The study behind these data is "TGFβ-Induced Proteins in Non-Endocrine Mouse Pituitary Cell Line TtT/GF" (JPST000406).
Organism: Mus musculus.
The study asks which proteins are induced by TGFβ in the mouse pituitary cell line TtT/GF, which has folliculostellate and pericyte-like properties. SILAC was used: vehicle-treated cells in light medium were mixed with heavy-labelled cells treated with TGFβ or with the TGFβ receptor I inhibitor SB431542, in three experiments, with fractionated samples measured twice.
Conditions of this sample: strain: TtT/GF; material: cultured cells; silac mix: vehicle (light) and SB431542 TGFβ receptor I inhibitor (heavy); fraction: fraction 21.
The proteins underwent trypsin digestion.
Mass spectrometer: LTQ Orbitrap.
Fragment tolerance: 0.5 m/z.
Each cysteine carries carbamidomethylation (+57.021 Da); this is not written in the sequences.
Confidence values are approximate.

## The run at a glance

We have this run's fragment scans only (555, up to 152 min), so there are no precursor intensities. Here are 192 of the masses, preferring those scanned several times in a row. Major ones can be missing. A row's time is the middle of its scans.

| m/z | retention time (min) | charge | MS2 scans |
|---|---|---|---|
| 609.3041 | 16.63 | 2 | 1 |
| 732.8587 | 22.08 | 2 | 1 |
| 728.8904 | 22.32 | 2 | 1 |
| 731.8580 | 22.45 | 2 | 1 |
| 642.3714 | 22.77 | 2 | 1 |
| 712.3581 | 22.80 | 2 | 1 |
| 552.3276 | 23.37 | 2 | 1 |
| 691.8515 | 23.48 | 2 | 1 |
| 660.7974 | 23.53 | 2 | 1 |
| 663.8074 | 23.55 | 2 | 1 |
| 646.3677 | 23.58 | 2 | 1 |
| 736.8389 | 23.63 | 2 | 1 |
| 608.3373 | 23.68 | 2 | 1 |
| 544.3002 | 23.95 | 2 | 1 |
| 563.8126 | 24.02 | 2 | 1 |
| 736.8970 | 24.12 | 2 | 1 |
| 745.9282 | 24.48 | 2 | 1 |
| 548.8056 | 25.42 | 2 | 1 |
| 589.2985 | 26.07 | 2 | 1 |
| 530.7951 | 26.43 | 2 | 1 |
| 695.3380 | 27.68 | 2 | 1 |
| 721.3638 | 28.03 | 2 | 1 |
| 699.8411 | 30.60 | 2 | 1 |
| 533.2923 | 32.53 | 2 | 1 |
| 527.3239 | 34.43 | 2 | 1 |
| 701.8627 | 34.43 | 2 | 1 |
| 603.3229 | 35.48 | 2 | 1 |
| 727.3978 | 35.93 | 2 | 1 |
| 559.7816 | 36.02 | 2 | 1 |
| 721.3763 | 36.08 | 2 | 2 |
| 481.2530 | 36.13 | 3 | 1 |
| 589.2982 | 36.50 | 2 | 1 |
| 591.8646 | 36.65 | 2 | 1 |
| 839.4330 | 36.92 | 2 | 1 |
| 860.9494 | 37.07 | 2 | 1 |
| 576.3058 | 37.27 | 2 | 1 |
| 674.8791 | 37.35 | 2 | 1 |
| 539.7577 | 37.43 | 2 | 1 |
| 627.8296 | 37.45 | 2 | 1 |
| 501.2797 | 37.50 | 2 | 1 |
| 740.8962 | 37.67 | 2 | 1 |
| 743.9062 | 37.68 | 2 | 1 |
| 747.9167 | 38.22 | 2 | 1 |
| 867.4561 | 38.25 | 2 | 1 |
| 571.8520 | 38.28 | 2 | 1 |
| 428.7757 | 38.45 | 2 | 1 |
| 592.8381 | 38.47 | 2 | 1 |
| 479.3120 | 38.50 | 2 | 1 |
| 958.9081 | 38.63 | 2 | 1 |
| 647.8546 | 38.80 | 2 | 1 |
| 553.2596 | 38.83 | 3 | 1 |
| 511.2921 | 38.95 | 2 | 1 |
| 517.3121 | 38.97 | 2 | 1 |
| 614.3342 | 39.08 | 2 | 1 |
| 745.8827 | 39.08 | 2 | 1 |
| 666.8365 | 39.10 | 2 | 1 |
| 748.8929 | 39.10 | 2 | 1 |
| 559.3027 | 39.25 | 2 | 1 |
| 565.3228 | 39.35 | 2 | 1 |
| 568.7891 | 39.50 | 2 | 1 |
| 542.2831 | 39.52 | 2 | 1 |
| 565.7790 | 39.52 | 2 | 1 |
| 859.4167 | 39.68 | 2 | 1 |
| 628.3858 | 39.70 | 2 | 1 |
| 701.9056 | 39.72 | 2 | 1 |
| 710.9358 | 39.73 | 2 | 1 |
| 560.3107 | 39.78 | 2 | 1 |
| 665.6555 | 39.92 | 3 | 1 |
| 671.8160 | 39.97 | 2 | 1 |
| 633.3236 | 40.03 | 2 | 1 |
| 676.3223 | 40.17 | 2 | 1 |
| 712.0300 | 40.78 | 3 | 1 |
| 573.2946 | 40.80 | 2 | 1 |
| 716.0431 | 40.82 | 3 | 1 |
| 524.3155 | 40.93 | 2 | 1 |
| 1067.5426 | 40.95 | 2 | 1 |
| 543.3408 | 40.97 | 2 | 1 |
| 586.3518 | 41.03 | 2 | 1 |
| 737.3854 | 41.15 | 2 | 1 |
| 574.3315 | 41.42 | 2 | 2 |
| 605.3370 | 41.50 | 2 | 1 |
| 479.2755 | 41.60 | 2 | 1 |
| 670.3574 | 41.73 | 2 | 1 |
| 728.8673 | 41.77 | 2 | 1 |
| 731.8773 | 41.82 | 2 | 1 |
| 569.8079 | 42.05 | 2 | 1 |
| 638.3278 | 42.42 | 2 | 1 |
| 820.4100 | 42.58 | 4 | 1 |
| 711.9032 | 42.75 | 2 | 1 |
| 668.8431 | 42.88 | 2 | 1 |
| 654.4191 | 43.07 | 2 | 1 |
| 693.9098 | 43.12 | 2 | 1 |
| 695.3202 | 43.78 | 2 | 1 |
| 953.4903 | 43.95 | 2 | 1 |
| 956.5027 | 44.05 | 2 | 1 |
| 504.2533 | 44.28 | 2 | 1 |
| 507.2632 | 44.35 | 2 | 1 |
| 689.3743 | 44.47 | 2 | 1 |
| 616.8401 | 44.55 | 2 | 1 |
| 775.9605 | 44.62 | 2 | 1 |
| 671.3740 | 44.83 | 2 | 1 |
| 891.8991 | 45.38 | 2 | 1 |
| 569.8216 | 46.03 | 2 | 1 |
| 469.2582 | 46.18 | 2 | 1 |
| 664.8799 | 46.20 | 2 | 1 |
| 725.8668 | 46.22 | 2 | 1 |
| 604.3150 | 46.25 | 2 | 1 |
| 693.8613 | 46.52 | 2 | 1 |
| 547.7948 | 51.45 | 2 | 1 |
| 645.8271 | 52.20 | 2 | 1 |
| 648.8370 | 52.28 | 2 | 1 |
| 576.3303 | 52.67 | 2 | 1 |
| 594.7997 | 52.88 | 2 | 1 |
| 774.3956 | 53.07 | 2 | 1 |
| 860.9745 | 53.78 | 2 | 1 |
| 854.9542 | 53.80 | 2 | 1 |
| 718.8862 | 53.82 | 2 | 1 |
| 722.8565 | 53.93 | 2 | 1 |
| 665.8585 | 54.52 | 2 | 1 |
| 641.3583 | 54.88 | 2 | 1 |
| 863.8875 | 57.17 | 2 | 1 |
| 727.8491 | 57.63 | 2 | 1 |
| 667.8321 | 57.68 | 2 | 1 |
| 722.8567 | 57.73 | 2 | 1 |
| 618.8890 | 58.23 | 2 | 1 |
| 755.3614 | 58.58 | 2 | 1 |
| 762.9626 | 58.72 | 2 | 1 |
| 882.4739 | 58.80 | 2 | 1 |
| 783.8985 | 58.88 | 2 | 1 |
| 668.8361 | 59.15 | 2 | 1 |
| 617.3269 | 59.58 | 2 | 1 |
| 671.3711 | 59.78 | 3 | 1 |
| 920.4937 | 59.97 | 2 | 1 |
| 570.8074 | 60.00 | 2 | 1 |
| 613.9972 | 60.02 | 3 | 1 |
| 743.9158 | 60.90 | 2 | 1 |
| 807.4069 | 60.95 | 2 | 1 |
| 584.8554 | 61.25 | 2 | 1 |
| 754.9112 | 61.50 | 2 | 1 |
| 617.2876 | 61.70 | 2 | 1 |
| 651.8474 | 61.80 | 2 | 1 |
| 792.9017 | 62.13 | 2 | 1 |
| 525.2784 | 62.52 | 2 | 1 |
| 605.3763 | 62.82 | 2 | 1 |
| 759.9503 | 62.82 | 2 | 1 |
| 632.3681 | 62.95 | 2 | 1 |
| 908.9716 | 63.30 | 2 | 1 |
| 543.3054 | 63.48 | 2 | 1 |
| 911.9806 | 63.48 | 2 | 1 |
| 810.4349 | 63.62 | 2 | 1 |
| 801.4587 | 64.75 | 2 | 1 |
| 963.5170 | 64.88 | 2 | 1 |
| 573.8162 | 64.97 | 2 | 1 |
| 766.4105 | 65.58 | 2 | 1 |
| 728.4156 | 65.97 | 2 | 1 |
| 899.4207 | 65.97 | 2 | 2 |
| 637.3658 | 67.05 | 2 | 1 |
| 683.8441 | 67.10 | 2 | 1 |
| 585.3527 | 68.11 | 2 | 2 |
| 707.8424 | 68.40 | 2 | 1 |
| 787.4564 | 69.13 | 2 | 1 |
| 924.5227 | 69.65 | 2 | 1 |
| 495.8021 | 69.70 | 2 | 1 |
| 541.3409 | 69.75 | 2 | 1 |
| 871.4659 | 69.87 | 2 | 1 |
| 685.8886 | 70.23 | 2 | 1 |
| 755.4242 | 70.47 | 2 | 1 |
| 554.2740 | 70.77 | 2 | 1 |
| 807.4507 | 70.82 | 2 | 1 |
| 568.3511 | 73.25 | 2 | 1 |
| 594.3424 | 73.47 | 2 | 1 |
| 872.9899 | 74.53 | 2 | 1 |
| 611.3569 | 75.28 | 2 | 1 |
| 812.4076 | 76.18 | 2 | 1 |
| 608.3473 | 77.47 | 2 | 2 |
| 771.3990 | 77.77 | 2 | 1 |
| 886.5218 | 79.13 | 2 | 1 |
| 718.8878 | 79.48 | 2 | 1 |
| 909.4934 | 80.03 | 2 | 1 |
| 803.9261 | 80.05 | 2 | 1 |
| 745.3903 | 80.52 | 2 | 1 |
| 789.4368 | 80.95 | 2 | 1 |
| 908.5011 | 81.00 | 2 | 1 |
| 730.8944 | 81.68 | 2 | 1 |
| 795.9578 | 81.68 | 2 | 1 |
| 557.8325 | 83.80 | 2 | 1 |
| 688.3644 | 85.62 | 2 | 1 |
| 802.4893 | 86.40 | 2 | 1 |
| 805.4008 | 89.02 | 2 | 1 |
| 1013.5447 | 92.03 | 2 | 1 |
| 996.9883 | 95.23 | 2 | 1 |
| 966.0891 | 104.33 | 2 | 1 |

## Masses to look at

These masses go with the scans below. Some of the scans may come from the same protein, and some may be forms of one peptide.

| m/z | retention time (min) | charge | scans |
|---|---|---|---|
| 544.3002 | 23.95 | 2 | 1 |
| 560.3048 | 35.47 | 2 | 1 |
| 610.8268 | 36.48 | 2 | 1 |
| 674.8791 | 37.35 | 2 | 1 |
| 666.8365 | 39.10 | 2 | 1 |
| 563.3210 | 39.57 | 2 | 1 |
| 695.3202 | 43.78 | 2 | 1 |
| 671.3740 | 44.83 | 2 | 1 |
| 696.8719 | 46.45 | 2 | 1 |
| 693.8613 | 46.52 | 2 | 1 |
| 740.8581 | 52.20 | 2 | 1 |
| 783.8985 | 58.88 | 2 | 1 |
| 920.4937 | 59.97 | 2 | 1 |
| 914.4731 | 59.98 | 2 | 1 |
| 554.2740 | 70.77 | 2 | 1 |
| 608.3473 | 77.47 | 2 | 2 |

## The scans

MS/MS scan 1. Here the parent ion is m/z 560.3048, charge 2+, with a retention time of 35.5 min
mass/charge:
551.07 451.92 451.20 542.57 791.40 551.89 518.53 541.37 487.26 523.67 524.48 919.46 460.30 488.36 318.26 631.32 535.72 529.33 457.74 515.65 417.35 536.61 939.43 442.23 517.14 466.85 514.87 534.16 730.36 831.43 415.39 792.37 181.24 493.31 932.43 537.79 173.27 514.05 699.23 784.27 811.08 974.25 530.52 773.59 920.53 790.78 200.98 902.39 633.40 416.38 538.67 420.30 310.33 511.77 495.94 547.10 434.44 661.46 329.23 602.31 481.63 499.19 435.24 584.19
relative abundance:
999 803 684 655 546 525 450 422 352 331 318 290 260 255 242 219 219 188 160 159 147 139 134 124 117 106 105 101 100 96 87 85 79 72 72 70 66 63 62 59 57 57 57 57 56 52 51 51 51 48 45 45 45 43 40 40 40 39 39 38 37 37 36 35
Putative peptide: SIQCLTVHR[+6.0201] - 99%
Peak identities: a2 173.27; y1 181.24; b2 200.98; y2 318.26; b3 329.23; y3 417.35; y7^2 460.30; y8^2 517.14; y4 518.53; precursor-H2O^2 551.07; b5-H2O 584.19; b5 602.31; y5 631.32; b7-H2O 784.27; y6 791.40; y6 isotope 792.37; y7-NH3 902.39; y7 919.46; y7 isotope 920.53; b8 939.43

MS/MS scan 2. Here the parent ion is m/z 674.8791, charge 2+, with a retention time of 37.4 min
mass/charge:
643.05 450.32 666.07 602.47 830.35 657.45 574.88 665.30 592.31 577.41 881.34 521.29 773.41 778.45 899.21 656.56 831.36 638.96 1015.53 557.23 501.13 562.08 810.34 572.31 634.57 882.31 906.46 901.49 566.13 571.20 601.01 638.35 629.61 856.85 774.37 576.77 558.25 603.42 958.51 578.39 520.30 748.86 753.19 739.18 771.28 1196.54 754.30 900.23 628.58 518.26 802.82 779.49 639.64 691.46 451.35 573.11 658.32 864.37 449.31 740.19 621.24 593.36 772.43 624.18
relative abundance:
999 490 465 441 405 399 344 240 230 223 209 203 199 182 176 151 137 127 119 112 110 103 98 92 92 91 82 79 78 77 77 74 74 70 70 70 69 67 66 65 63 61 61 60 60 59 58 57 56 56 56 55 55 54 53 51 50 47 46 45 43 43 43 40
Putative peptide: TVNQQSVAAPTVK[+6.0201] - 99%
Peak identities: y4 450.32; y4 isotope 451.35; y5 521.29; b5 571.20; y11^2 574.88; y6 592.31; y6 isotope 593.36; b6 658.32; precursor-H2O^2 666.07; y7 691.46; y8 778.45; y8 isotope 779.49; b8-H2O 810.34; b9-H2O 881.34; b9-H2O isotope 882.31; y9 906.46; b12 1196.54

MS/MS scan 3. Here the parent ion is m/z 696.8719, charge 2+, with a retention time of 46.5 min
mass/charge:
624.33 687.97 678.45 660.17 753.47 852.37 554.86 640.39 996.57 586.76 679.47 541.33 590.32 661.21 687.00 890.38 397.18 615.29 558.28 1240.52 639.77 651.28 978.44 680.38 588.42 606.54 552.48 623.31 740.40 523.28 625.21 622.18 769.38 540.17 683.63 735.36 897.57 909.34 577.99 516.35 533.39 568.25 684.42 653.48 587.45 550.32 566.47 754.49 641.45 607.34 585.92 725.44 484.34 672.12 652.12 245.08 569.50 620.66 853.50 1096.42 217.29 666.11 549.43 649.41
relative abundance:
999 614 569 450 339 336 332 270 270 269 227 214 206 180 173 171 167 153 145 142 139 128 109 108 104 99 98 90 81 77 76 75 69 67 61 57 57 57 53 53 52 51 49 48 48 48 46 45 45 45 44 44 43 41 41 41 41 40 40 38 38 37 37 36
Putative peptide: YGGPQHIVGSPFK[+6.0201] - 99%
Peak identities: y3 397.18; y4 484.34; y5-H2O 523.28; y5 541.33; y10^2 558.28; y11^2 586.76; y12-H2O^2 606.54; y12^2 615.29; b6-NH3 or y6-NH3 623.31; y6 or b6 640.39; precursor-H2O^2 687.97; a7 725.44; y7 753.47; y7 isotope 754.49; b8 852.37; b8 isotope 853.50; y8 890.38; b9 909.34; b10-H2O 978.44; b10 996.57; b12 1240.52

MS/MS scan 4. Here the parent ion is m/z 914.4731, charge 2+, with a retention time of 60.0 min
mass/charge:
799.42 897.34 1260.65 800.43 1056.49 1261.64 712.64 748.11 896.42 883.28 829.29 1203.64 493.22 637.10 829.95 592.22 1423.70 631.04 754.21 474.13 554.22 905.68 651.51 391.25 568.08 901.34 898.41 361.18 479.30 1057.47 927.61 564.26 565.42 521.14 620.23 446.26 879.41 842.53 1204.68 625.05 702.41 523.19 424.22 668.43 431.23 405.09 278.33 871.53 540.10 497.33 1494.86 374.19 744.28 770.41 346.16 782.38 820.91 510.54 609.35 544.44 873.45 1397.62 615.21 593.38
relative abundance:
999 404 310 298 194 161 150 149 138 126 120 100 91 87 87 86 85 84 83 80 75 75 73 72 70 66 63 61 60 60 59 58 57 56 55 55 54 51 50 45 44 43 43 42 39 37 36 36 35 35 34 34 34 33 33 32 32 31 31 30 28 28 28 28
Putative peptide: GIYAYGFEKPSAIQQR - 99%
Peak identities: b4 405.09; y3 431.23; y4 544.44; y5 615.21; y11^2 631.04; y6 702.41; y12^2 712.64; a7 744.28; y13^2 748.11; y7-NH3 782.38; y7 799.42; y7 isotope 800.43; y14^2 829.29; a8 873.45; b8-H2O 883.28; b8 901.34; y8 927.61; y9 1056.49; y9 isotope 1057.47; y10 1203.64; y10 isotope 1204.68; y11 1260.65; y11 isotope 1261.64; b13 1397.62; y12 1423.70; y13 1494.86

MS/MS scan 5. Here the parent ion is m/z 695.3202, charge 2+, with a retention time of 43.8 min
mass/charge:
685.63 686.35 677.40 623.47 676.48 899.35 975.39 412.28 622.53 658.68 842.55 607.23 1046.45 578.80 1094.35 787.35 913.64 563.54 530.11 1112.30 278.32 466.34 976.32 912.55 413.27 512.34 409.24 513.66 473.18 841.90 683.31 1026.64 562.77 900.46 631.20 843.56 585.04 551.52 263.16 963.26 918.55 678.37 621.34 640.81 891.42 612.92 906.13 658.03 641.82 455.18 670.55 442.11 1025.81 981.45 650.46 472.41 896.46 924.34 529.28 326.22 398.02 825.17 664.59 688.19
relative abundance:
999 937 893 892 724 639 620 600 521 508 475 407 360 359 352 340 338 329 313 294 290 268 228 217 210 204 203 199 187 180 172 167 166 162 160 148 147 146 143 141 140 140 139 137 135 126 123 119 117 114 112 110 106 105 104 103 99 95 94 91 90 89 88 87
Putative peptide: GASQAGMTGYGMPR[+6.0201] - 99%
Peak identities: y3 409.24; b6-NH3 455.18; y4 466.34; y7 787.35; b10 924.34; y9 975.39; y9 isotope 976.32; b11 981.45; y10 1046.45; b12 1112.30

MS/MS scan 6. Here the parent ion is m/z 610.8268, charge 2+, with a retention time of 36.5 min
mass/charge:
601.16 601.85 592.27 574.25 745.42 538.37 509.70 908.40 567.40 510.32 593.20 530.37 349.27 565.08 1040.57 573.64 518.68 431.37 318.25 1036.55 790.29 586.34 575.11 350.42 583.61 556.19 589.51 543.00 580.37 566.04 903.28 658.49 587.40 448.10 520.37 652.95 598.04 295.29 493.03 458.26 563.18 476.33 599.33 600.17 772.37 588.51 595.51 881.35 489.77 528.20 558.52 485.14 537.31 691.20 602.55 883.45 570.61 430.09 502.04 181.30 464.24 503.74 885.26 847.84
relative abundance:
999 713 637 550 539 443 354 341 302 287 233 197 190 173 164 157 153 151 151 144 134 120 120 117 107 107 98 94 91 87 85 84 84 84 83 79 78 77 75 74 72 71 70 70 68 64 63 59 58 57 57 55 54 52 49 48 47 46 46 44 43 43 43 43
Putative peptide: SPQYSQVIHR[+6.0201] - 99%
Peak identities: y1 181.30; b3-H2O 295.29; y2 318.25; y3 431.37; a4 448.10; b4-H2O 458.26; b4 476.33; y4 530.37; b5 563.18; y9^2 567.40; precursor-H2O^2 601.85; y5 658.49; b6 691.20; y6 745.42; b7-H2O 772.37; b7 790.29; b8 903.28; y7 908.40; y8 1036.55; b9 1040.57

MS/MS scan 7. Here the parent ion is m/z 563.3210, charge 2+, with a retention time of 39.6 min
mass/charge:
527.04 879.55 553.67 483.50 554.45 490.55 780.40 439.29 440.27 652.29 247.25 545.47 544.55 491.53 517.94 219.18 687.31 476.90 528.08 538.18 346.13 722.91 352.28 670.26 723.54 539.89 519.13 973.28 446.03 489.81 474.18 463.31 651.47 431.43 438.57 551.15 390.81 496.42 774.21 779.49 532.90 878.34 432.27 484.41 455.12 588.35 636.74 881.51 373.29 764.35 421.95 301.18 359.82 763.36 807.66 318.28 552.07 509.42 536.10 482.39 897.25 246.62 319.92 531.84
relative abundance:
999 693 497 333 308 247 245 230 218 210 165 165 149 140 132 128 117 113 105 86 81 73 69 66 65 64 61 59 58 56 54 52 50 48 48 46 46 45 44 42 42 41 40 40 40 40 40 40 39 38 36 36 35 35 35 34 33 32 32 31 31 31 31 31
Putative peptide: FVVQNVSAQK[+6.0201] - 99%
Peak identities: a2 219.18; b2 247.25; a3 318.28; b3 346.13; y3 352.28; y4 439.29; b4 474.18; y5 538.18; b5 588.35; y6 652.29; b6-NH3 670.26; b6 687.31; y7-NH3 763.36; y7 780.40; y8 879.55

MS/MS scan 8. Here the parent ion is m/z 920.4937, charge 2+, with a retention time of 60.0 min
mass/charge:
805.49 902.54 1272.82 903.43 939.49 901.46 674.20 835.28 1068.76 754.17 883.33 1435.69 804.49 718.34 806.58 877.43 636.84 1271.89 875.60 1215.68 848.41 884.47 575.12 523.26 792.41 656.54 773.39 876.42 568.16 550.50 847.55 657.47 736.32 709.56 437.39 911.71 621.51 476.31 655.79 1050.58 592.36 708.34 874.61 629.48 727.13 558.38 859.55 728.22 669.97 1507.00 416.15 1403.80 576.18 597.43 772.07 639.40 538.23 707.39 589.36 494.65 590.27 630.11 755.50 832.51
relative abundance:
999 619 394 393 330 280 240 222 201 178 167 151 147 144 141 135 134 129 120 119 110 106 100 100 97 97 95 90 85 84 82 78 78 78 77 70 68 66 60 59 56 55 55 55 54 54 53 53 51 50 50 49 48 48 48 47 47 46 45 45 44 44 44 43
Relative to scan 4, this peptide measures about 12.04 Da heavier. The peaks in common include that scan's b8. Moved by the same mass: that scan's y8 to 939.49, y9 to 1068.76, y10 to 1215.68, y11 to 1272.82, y12 to 1435.69.
Putative peptide: GIYAYGFEK[+6.0201]PSAIQQR[+6.0201] - 99%
Peak identities: y3 437.39; y4 550.50; b5 568.16; a6 597.43; y5 621.51; y11^2 or b12-H2O^2 636.84; y6 708.34; y12^2 718.34; y13^2 or b7-H2O 754.17; y7 805.49; y7 isotope 806.58; b8-H2O 883.33; b8-H2O isotope 884.47; b8 901.46; precursor-H2O^2 911.71; y8 939.49; y9-H2O 1050.58; y9 1068.76; y10 1215.68; y11 1272.82; b13 1403.80; y12 1435.69; y13 1507.00

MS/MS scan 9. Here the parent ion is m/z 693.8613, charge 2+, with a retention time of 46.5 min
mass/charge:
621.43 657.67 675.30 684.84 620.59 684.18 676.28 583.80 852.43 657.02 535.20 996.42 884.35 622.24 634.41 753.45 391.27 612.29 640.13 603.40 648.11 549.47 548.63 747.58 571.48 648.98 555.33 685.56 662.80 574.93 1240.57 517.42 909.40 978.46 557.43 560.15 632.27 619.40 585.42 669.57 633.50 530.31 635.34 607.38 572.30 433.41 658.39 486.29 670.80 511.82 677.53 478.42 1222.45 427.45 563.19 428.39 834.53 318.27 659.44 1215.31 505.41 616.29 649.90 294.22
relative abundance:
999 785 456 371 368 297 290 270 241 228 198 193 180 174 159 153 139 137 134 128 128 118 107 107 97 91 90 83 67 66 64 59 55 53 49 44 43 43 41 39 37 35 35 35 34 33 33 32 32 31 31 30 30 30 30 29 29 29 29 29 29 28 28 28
Compared with scan 3, the neutral mass is about 6.02 Da lighter. The peaks in common include scan 3's b8, b9, b10 and b12. Shifted by that mass: scan 3's y3 to 391.27, y4 to 478.42, y5 to 535.20, y7 to 747.58, y8 to 884.35.
Putative peptide: YGGPQHIVGSPFK - 99%
Peak identities: y2 294.22; y3 391.27; y4 478.42; b5-NH3 486.29; y5-H2O 517.42; y5 535.20; y10^2 555.33; y11^2 583.80; y12-H2O^2 603.40; y6-H2O 616.29; y6 634.41; y6 isotope 635.34; b6 640.13; precursor-H2O^2 684.84; y7 747.58; b7 753.45; b8-H2O 834.53; b8 852.43; y8 884.35; b9 909.40; b10-H2O 978.46; b10 996.42; b12-H2O 1222.45; b12 1240.57

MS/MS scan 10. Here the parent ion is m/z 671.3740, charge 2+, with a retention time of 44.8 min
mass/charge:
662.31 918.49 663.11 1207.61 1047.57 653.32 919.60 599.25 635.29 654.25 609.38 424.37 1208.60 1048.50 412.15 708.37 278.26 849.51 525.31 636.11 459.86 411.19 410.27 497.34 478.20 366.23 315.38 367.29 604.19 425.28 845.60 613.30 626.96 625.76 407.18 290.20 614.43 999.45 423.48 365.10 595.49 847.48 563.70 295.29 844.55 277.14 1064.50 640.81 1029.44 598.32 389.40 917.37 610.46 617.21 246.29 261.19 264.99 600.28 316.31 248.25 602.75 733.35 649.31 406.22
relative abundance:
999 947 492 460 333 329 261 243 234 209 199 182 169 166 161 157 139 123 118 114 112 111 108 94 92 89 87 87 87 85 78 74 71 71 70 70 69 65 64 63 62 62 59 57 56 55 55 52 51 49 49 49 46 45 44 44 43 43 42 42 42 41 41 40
Putative peptide: K[+6.0201]CEPIVMTVPR[+6.0201] - 99%
Peak identities: y2-NH3 261.19; b2-H2O 277.14; y2 278.26; b2 295.29; b3-H2O 406.22; b3-NH3 407.18; y7^2 411.19; b3 424.37; y8^2 459.86; y4 478.20; y10^2 604.19; y5 609.38; y5 isotope 610.46; b5-NH3 617.21; precursor-H2O^2 662.31; y6 708.37; b6 733.35; b7-NH3 847.48; y8 918.49; y8 isotope 919.60; y9-H2O 1029.44; y9 1047.57; y9 isotope 1048.50; b9 1064.50; y10 1207.61; y10 isotope 1208.60

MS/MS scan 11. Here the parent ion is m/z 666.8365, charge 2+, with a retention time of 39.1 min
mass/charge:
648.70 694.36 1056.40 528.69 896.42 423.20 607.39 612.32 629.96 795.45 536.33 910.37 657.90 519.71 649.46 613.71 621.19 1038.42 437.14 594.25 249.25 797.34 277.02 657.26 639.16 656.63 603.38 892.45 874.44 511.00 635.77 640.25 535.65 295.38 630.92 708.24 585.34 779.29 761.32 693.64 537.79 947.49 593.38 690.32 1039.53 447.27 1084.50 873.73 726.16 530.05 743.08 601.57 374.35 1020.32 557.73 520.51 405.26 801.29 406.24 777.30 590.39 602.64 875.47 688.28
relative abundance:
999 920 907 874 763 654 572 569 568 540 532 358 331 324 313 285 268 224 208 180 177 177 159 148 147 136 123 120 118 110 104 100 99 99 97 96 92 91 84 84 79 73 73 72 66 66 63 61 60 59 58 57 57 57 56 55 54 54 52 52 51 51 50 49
Putative peptide: YICTTSAIQNR[+6.0201] - 99%
Peak identities: a2 249.25; b2 277.02; y3-H2O 405.26; y3 423.20; b3 437.14; y9^2 528.69; y4 536.33; y10^2 585.34; y5-NH3 590.39; y5 607.39; b5-H2O 621.19; b5 639.16; precursor-H2O^2 657.90; y6 694.36; b6-H2O 708.24; b6 726.16; y7-H2O 777.30; b7-H2O 779.29; y7 795.45; b7 797.34; b8-H2O 892.45; y8 896.42; b8 910.37; b9 1038.42; y9 1056.40

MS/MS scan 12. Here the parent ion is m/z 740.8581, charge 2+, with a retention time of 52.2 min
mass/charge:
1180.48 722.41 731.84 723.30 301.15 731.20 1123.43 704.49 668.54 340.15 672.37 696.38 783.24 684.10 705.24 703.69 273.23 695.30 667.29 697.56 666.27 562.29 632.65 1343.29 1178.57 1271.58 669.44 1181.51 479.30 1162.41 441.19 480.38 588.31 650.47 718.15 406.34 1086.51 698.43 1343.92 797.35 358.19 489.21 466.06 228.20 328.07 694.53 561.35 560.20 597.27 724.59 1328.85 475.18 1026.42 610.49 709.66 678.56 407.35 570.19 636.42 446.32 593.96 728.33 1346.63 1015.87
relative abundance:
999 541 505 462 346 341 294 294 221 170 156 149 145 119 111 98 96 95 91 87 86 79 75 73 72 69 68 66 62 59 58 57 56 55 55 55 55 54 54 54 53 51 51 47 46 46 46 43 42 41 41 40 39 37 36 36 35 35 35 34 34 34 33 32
Putative peptide: HYGPGWVSMANAGK[+6.0201] - 99%
Peak identities: a2 273.23; b2 301.15; b3-H2O 340.15; b3 358.19; y5 466.06; y11^2 562.29; y6 597.27; y7-H2O 666.27; y7-NH3 667.29; y13^2 672.37; y7 684.10; precursor-H2O^2 731.84; y8 783.24; b7 797.35; y10 1026.42; b10 1086.51; y11 1123.43; y12-H2O 1162.41; y12 1180.48; y12 isotope 1181.51; b12 1271.58

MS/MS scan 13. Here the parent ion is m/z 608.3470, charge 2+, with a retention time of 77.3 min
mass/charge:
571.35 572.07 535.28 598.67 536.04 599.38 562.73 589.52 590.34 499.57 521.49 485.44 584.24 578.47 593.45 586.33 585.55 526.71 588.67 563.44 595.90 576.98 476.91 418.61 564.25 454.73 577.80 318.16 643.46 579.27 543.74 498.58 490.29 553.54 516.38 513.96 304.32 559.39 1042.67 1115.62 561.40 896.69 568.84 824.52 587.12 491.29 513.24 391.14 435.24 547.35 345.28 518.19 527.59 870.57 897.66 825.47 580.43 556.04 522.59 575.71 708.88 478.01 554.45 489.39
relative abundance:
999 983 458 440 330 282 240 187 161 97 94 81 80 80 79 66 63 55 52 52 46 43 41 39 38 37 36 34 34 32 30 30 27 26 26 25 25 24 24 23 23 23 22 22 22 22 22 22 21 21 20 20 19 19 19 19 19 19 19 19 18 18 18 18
Putative peptide: SGFVSGTR[+6.0201]APPK[+6.0201] - 60%
Peak identities: b4 391.14; b6 535.28; y5-NH3 563.44; precursor-H2O^2 599.38

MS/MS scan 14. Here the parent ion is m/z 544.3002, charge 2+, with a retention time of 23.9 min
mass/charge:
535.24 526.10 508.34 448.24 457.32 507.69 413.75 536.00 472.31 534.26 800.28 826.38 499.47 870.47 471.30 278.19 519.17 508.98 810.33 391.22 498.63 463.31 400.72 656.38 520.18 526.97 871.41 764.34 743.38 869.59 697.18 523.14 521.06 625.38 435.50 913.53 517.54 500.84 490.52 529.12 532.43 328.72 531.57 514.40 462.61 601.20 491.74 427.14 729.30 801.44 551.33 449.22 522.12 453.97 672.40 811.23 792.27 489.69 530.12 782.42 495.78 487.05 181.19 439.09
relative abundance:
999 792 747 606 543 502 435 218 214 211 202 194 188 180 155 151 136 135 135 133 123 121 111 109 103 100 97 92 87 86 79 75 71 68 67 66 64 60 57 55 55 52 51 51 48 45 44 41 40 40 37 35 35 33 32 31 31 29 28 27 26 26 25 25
Putative peptide: SSLGSHQLPR[+6.0201] - 99%
Peak identities: y1 181.19; y2 278.19; y5^2 328.72; y3 391.22; y7^2 400.72; y8-H2O^2 448.24; y8^2 457.32; y9^2 500.84; y4 519.17; precursor-H2O^2 535.24; b6-H2O 551.33; y5 656.38; b7 697.18; y6 743.38; b8-H2O 792.27; y7 800.28; y7 isotope 801.44; b8 810.33; b8 isotope 811.23; y8 913.53

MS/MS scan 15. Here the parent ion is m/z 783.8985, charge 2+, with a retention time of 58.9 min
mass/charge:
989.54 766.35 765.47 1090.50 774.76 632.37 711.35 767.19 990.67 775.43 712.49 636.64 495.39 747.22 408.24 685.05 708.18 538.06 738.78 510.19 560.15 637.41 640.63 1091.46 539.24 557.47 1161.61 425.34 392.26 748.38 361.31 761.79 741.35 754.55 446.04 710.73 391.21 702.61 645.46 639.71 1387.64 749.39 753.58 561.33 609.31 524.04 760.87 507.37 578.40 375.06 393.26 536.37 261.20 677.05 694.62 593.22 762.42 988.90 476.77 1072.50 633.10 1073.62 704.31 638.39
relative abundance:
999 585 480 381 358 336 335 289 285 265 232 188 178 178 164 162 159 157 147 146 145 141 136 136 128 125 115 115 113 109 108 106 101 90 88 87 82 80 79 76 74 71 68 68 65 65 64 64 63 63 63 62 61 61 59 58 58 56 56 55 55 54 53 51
Putative peptide: YNQATPIFHQWR[+6.0201] - 99%
Peak identities: b2-NH3 261.20; y3 or y7^2 495.39; b5-H2O 560.15; b5 578.40; y4 632.37; y10^2 645.46; y11^2 702.61; y5-NH3 762.42; precursor-H2O^2 774.76; y7 989.54; y7 isotope 990.67; y8 1090.50; y8 isotope 1091.46; y9 1161.61

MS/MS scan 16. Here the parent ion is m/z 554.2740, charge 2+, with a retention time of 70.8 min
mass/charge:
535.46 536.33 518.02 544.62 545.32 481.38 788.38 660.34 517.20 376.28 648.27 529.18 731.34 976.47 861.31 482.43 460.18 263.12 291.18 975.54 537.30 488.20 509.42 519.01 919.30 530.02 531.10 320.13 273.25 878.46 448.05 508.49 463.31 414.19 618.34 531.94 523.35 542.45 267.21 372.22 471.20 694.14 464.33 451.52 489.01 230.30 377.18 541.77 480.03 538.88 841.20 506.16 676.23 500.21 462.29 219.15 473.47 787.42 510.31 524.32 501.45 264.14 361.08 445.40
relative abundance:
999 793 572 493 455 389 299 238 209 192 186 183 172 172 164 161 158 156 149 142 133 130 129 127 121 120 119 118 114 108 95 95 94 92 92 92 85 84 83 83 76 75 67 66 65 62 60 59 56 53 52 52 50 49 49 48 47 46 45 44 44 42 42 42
Putative peptide: MGMGAVFFNK[+6.0201] - 99%
Peak identities: y2 267.21; b3 320.13; y3 414.19; b5 448.05; y8^2 460.18; b6-H2O 529.18; precursor-H2O^2 545.32; y5 660.34; b7-H2O 676.23; b7 694.14; y6 731.34; y7 788.38; b8 841.20; y8 919.30; y9 976.47

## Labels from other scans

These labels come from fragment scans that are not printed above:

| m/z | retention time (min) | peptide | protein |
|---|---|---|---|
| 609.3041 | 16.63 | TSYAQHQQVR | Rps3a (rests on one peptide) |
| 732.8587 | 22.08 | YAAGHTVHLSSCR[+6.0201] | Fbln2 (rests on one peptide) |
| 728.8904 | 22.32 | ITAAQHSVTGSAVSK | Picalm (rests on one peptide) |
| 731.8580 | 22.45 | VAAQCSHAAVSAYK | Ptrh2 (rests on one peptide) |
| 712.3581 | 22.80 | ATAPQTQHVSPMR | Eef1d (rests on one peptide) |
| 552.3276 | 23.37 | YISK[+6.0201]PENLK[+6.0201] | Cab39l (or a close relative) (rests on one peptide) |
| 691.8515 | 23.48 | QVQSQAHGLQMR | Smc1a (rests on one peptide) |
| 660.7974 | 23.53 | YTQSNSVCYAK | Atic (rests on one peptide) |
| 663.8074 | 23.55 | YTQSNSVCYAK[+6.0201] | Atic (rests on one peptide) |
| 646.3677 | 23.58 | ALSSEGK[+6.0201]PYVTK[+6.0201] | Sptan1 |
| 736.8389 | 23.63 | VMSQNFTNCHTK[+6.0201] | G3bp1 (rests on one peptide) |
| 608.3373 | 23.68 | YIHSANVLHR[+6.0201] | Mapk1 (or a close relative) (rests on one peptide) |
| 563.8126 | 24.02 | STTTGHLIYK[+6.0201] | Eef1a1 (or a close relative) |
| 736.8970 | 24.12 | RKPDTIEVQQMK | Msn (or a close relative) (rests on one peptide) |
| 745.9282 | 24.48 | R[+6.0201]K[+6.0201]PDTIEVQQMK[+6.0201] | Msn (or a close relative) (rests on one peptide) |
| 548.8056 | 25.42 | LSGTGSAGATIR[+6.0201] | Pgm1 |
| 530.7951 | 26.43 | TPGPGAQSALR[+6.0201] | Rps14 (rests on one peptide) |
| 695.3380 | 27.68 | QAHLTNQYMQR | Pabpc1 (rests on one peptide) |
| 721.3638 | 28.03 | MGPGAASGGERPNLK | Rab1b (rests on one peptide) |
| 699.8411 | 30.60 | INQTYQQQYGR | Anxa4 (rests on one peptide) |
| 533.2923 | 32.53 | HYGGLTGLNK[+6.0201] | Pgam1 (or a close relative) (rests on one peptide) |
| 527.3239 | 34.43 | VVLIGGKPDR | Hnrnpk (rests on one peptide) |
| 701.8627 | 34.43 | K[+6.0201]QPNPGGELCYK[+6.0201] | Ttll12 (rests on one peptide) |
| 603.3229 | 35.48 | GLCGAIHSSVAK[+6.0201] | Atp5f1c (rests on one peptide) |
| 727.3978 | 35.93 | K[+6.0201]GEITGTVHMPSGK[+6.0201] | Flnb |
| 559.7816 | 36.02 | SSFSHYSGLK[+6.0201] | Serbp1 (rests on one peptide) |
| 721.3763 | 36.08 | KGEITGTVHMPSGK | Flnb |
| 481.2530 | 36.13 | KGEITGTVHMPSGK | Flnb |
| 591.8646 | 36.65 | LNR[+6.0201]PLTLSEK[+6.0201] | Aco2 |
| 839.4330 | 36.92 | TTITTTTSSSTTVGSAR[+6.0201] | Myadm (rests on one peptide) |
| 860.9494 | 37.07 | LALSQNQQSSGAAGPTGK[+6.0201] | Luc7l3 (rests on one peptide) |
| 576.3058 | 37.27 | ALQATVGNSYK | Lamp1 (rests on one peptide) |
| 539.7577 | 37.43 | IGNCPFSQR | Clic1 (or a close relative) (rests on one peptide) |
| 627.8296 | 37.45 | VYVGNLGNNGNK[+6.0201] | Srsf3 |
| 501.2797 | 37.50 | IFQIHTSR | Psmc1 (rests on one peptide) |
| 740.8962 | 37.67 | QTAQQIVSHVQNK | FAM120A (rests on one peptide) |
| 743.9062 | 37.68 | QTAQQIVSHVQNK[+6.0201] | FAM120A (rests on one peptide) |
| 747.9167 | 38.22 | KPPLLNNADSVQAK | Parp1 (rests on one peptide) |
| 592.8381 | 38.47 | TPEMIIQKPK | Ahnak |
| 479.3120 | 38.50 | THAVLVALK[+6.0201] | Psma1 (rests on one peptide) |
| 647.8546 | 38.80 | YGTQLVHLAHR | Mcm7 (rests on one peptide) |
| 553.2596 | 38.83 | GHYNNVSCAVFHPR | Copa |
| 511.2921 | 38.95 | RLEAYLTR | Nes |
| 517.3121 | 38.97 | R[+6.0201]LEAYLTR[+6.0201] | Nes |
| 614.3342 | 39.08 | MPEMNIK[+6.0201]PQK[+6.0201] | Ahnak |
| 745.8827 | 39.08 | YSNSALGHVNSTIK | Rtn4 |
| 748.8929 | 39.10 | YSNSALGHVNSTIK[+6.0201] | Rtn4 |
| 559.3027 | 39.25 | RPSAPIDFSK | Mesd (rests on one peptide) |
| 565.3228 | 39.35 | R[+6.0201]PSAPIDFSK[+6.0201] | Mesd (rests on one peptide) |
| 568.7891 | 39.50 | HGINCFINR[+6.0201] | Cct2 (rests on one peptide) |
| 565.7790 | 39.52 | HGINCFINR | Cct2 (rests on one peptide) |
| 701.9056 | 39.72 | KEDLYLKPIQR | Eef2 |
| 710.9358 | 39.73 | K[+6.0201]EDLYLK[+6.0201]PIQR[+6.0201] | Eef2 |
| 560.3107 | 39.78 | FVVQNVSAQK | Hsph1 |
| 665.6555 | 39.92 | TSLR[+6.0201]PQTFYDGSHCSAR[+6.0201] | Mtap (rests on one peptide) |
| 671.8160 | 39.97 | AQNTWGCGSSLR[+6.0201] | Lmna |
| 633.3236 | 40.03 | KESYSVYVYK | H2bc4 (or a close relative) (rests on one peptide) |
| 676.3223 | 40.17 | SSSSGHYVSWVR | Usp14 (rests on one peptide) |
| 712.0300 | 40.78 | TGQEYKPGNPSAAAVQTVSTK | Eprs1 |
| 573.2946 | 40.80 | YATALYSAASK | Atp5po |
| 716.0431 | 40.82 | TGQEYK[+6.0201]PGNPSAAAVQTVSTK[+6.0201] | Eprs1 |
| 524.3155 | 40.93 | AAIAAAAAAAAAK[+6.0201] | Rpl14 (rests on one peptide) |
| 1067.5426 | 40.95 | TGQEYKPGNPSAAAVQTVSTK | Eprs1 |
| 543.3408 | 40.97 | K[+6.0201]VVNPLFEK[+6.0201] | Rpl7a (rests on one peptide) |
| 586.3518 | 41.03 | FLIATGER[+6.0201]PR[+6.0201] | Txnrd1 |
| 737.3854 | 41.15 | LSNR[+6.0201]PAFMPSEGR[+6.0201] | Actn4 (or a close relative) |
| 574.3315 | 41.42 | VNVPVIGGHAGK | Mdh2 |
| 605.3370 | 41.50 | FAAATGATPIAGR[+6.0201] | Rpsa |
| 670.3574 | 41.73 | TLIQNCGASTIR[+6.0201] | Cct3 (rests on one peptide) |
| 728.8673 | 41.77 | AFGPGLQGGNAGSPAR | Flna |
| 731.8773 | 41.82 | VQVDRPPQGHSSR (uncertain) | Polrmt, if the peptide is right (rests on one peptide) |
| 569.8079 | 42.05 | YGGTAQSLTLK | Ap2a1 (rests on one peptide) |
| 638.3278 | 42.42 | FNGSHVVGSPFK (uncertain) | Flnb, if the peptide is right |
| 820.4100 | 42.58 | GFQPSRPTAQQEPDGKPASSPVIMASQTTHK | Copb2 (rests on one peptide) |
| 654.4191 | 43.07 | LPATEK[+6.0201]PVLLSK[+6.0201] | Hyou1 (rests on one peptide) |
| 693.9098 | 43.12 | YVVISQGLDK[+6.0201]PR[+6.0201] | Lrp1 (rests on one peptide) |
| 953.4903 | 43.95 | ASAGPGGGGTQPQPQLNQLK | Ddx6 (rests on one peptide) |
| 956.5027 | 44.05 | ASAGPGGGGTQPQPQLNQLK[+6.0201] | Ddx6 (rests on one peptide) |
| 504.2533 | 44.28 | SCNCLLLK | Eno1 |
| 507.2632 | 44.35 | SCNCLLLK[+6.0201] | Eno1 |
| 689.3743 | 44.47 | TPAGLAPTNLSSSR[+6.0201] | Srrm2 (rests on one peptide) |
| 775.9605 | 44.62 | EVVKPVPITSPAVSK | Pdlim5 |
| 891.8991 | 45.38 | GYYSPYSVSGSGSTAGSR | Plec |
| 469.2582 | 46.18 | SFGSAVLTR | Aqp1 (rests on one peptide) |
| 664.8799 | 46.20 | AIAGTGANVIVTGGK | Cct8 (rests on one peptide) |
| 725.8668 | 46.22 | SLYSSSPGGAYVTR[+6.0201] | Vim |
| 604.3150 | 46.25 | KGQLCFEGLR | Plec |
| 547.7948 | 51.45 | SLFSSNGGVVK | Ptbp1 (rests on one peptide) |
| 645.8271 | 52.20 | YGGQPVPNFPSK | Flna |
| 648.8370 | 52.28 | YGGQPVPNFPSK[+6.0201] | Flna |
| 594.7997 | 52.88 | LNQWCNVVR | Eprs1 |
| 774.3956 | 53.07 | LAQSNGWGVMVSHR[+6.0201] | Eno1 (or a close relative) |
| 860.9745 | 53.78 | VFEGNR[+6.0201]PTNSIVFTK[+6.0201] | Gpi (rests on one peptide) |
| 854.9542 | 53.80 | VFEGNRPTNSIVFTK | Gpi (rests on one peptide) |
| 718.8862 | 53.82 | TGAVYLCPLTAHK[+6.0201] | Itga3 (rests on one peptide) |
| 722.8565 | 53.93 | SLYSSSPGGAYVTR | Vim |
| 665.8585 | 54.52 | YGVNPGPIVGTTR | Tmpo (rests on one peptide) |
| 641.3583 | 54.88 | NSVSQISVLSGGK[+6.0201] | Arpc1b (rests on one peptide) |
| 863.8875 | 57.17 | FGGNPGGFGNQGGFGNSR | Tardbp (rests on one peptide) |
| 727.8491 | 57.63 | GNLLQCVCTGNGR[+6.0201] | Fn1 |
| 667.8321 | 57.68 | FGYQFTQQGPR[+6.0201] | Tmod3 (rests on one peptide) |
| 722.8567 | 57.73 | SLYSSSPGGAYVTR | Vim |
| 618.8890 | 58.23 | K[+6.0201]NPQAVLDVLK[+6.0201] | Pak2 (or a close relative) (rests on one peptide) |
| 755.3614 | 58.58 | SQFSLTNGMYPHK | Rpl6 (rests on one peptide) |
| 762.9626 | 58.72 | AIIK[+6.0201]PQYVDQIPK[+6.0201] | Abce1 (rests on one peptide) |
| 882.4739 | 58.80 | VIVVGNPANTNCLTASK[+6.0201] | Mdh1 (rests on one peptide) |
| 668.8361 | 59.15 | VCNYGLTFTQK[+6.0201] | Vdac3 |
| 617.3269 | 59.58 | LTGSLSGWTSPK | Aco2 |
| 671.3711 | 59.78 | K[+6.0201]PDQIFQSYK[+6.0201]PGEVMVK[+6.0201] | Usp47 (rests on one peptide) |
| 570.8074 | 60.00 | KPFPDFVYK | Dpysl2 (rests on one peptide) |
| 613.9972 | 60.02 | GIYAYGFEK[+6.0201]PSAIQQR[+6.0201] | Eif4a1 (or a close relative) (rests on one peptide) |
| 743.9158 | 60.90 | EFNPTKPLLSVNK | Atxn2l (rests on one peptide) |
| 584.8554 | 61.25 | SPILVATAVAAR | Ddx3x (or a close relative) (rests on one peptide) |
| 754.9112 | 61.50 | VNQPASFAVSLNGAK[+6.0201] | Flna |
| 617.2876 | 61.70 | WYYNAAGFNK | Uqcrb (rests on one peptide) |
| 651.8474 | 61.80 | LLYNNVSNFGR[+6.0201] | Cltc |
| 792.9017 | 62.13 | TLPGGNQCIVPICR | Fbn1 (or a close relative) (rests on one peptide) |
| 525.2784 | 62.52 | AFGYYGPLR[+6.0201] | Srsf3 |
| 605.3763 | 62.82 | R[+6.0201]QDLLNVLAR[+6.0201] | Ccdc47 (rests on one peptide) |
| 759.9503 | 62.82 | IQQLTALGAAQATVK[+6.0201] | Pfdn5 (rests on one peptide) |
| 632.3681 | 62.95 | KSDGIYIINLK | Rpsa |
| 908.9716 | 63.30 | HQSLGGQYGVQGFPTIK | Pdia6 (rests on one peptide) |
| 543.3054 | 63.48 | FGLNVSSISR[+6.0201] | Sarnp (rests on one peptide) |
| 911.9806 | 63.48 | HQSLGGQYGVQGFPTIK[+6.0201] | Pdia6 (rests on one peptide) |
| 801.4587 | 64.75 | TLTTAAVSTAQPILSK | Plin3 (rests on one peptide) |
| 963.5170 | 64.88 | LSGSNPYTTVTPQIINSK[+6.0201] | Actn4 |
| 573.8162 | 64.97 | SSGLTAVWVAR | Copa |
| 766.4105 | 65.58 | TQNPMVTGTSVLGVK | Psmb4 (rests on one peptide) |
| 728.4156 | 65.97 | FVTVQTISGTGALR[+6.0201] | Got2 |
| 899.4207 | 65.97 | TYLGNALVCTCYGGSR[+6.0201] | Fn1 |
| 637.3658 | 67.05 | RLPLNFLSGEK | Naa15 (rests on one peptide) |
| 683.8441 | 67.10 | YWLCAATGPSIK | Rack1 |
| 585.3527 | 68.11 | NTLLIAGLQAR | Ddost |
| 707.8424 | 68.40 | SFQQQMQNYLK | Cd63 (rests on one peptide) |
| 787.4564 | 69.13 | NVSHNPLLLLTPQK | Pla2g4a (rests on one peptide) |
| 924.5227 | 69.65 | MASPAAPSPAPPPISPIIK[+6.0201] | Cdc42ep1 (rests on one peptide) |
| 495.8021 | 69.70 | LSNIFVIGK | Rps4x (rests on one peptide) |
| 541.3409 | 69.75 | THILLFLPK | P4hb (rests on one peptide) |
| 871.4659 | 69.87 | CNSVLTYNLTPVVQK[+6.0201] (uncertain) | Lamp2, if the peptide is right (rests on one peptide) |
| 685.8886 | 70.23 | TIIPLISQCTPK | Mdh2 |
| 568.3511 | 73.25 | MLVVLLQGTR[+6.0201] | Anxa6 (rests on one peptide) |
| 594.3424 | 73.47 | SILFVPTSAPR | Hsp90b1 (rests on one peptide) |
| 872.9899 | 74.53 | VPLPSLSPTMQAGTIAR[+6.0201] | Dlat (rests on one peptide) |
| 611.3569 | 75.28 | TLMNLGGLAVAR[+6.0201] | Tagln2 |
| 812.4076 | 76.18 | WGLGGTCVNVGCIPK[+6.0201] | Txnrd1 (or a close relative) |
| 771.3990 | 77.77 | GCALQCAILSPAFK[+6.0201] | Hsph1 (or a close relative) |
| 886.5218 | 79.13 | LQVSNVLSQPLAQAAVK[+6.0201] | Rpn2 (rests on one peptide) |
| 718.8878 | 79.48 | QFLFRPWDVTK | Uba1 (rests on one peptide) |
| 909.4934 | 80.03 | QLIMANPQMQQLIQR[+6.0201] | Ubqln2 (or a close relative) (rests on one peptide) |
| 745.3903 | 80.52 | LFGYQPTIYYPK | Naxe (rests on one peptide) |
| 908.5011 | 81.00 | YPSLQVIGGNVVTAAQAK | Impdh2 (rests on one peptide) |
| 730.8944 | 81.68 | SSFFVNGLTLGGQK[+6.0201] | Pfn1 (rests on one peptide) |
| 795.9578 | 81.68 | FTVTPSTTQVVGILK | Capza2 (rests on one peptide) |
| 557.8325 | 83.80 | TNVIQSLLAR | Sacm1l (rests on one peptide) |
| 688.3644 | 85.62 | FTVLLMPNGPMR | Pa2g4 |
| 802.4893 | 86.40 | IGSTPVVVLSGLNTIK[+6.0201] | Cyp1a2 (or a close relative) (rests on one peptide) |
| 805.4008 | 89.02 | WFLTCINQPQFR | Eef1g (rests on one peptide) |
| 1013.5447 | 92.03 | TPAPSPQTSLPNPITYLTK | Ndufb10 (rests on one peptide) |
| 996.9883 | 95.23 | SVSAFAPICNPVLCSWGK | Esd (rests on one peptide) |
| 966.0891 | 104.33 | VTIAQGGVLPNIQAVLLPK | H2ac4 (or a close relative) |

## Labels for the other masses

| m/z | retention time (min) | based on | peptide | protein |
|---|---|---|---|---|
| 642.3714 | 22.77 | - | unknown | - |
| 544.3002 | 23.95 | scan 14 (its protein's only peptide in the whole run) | SSLGSHQLPR[+6.0201] | Bag3 (rests on one peptide) |
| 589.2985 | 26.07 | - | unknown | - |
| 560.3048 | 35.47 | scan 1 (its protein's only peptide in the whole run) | SIQCLTVHR[+6.0201] | Wdr1 (rests on one peptide) |
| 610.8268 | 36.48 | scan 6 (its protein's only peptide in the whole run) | SPQYSQVIHR[+6.0201] | Selenbp2 (or a close relative) (rests on one peptide) |
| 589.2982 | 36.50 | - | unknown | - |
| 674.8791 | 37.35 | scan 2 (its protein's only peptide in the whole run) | TVNQQSVAAPTVK[+6.0201] | Prrc2c (rests on one peptide) |
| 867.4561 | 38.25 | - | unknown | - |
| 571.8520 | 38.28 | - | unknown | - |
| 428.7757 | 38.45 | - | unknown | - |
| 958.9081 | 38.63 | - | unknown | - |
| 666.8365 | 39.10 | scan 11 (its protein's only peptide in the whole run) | YICTTSAIQNR[+6.0201] | Acly (rests on one peptide) |
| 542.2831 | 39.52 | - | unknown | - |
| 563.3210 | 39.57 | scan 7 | FVVQNVSAQK[+6.0201] | Hsph1 |
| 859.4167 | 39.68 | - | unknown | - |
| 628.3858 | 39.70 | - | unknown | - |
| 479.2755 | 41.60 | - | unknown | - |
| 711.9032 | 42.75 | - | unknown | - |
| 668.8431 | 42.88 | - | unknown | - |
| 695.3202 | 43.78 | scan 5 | GASQAGMTGYGMPR[+6.0201] | Tagln2 (or a close relative) |
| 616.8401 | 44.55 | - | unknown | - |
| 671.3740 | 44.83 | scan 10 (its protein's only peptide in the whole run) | K[+6.0201]CEPIVMTVPR[+6.0201] | Coro1b (rests on one peptide) |
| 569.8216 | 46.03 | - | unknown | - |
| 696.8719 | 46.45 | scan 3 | YGGPQHIVGSPFK[+6.0201] | Flnc |
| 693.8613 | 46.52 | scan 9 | YGGPQHIVGSPFK | Flnc |
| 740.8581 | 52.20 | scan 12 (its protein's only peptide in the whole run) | HYGPGWVSMANAGK[+6.0201] | Ppib (rests on one peptide) |
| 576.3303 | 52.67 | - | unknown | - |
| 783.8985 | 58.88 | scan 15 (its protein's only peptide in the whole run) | YNQATPIFHQWR[+6.0201] | Vasp (rests on one peptide) |
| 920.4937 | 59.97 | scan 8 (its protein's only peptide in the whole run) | GIYAYGFEK[+6.0201]PSAIQQR[+6.0201] | Eif4a1 (or a close relative) (rests on one peptide) |
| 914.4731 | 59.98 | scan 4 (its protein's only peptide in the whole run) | GIYAYGFEKPSAIQQR | Eif4a1 (or a close relative) (rests on one peptide) |
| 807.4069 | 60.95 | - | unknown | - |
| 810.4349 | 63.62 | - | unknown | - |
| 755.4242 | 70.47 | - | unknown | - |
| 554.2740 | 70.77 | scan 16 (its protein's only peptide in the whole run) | MGMGAVFFNK[+6.0201] | Aldh1l2 (rests on one peptide) |
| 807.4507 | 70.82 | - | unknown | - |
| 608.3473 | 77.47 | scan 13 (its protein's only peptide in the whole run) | SGFVSGTR[+6.0201]APPK[+6.0201] (uncertain) | Uncharacterized protein (Q8C5A3), if the peptide is right (rests on one peptide) |
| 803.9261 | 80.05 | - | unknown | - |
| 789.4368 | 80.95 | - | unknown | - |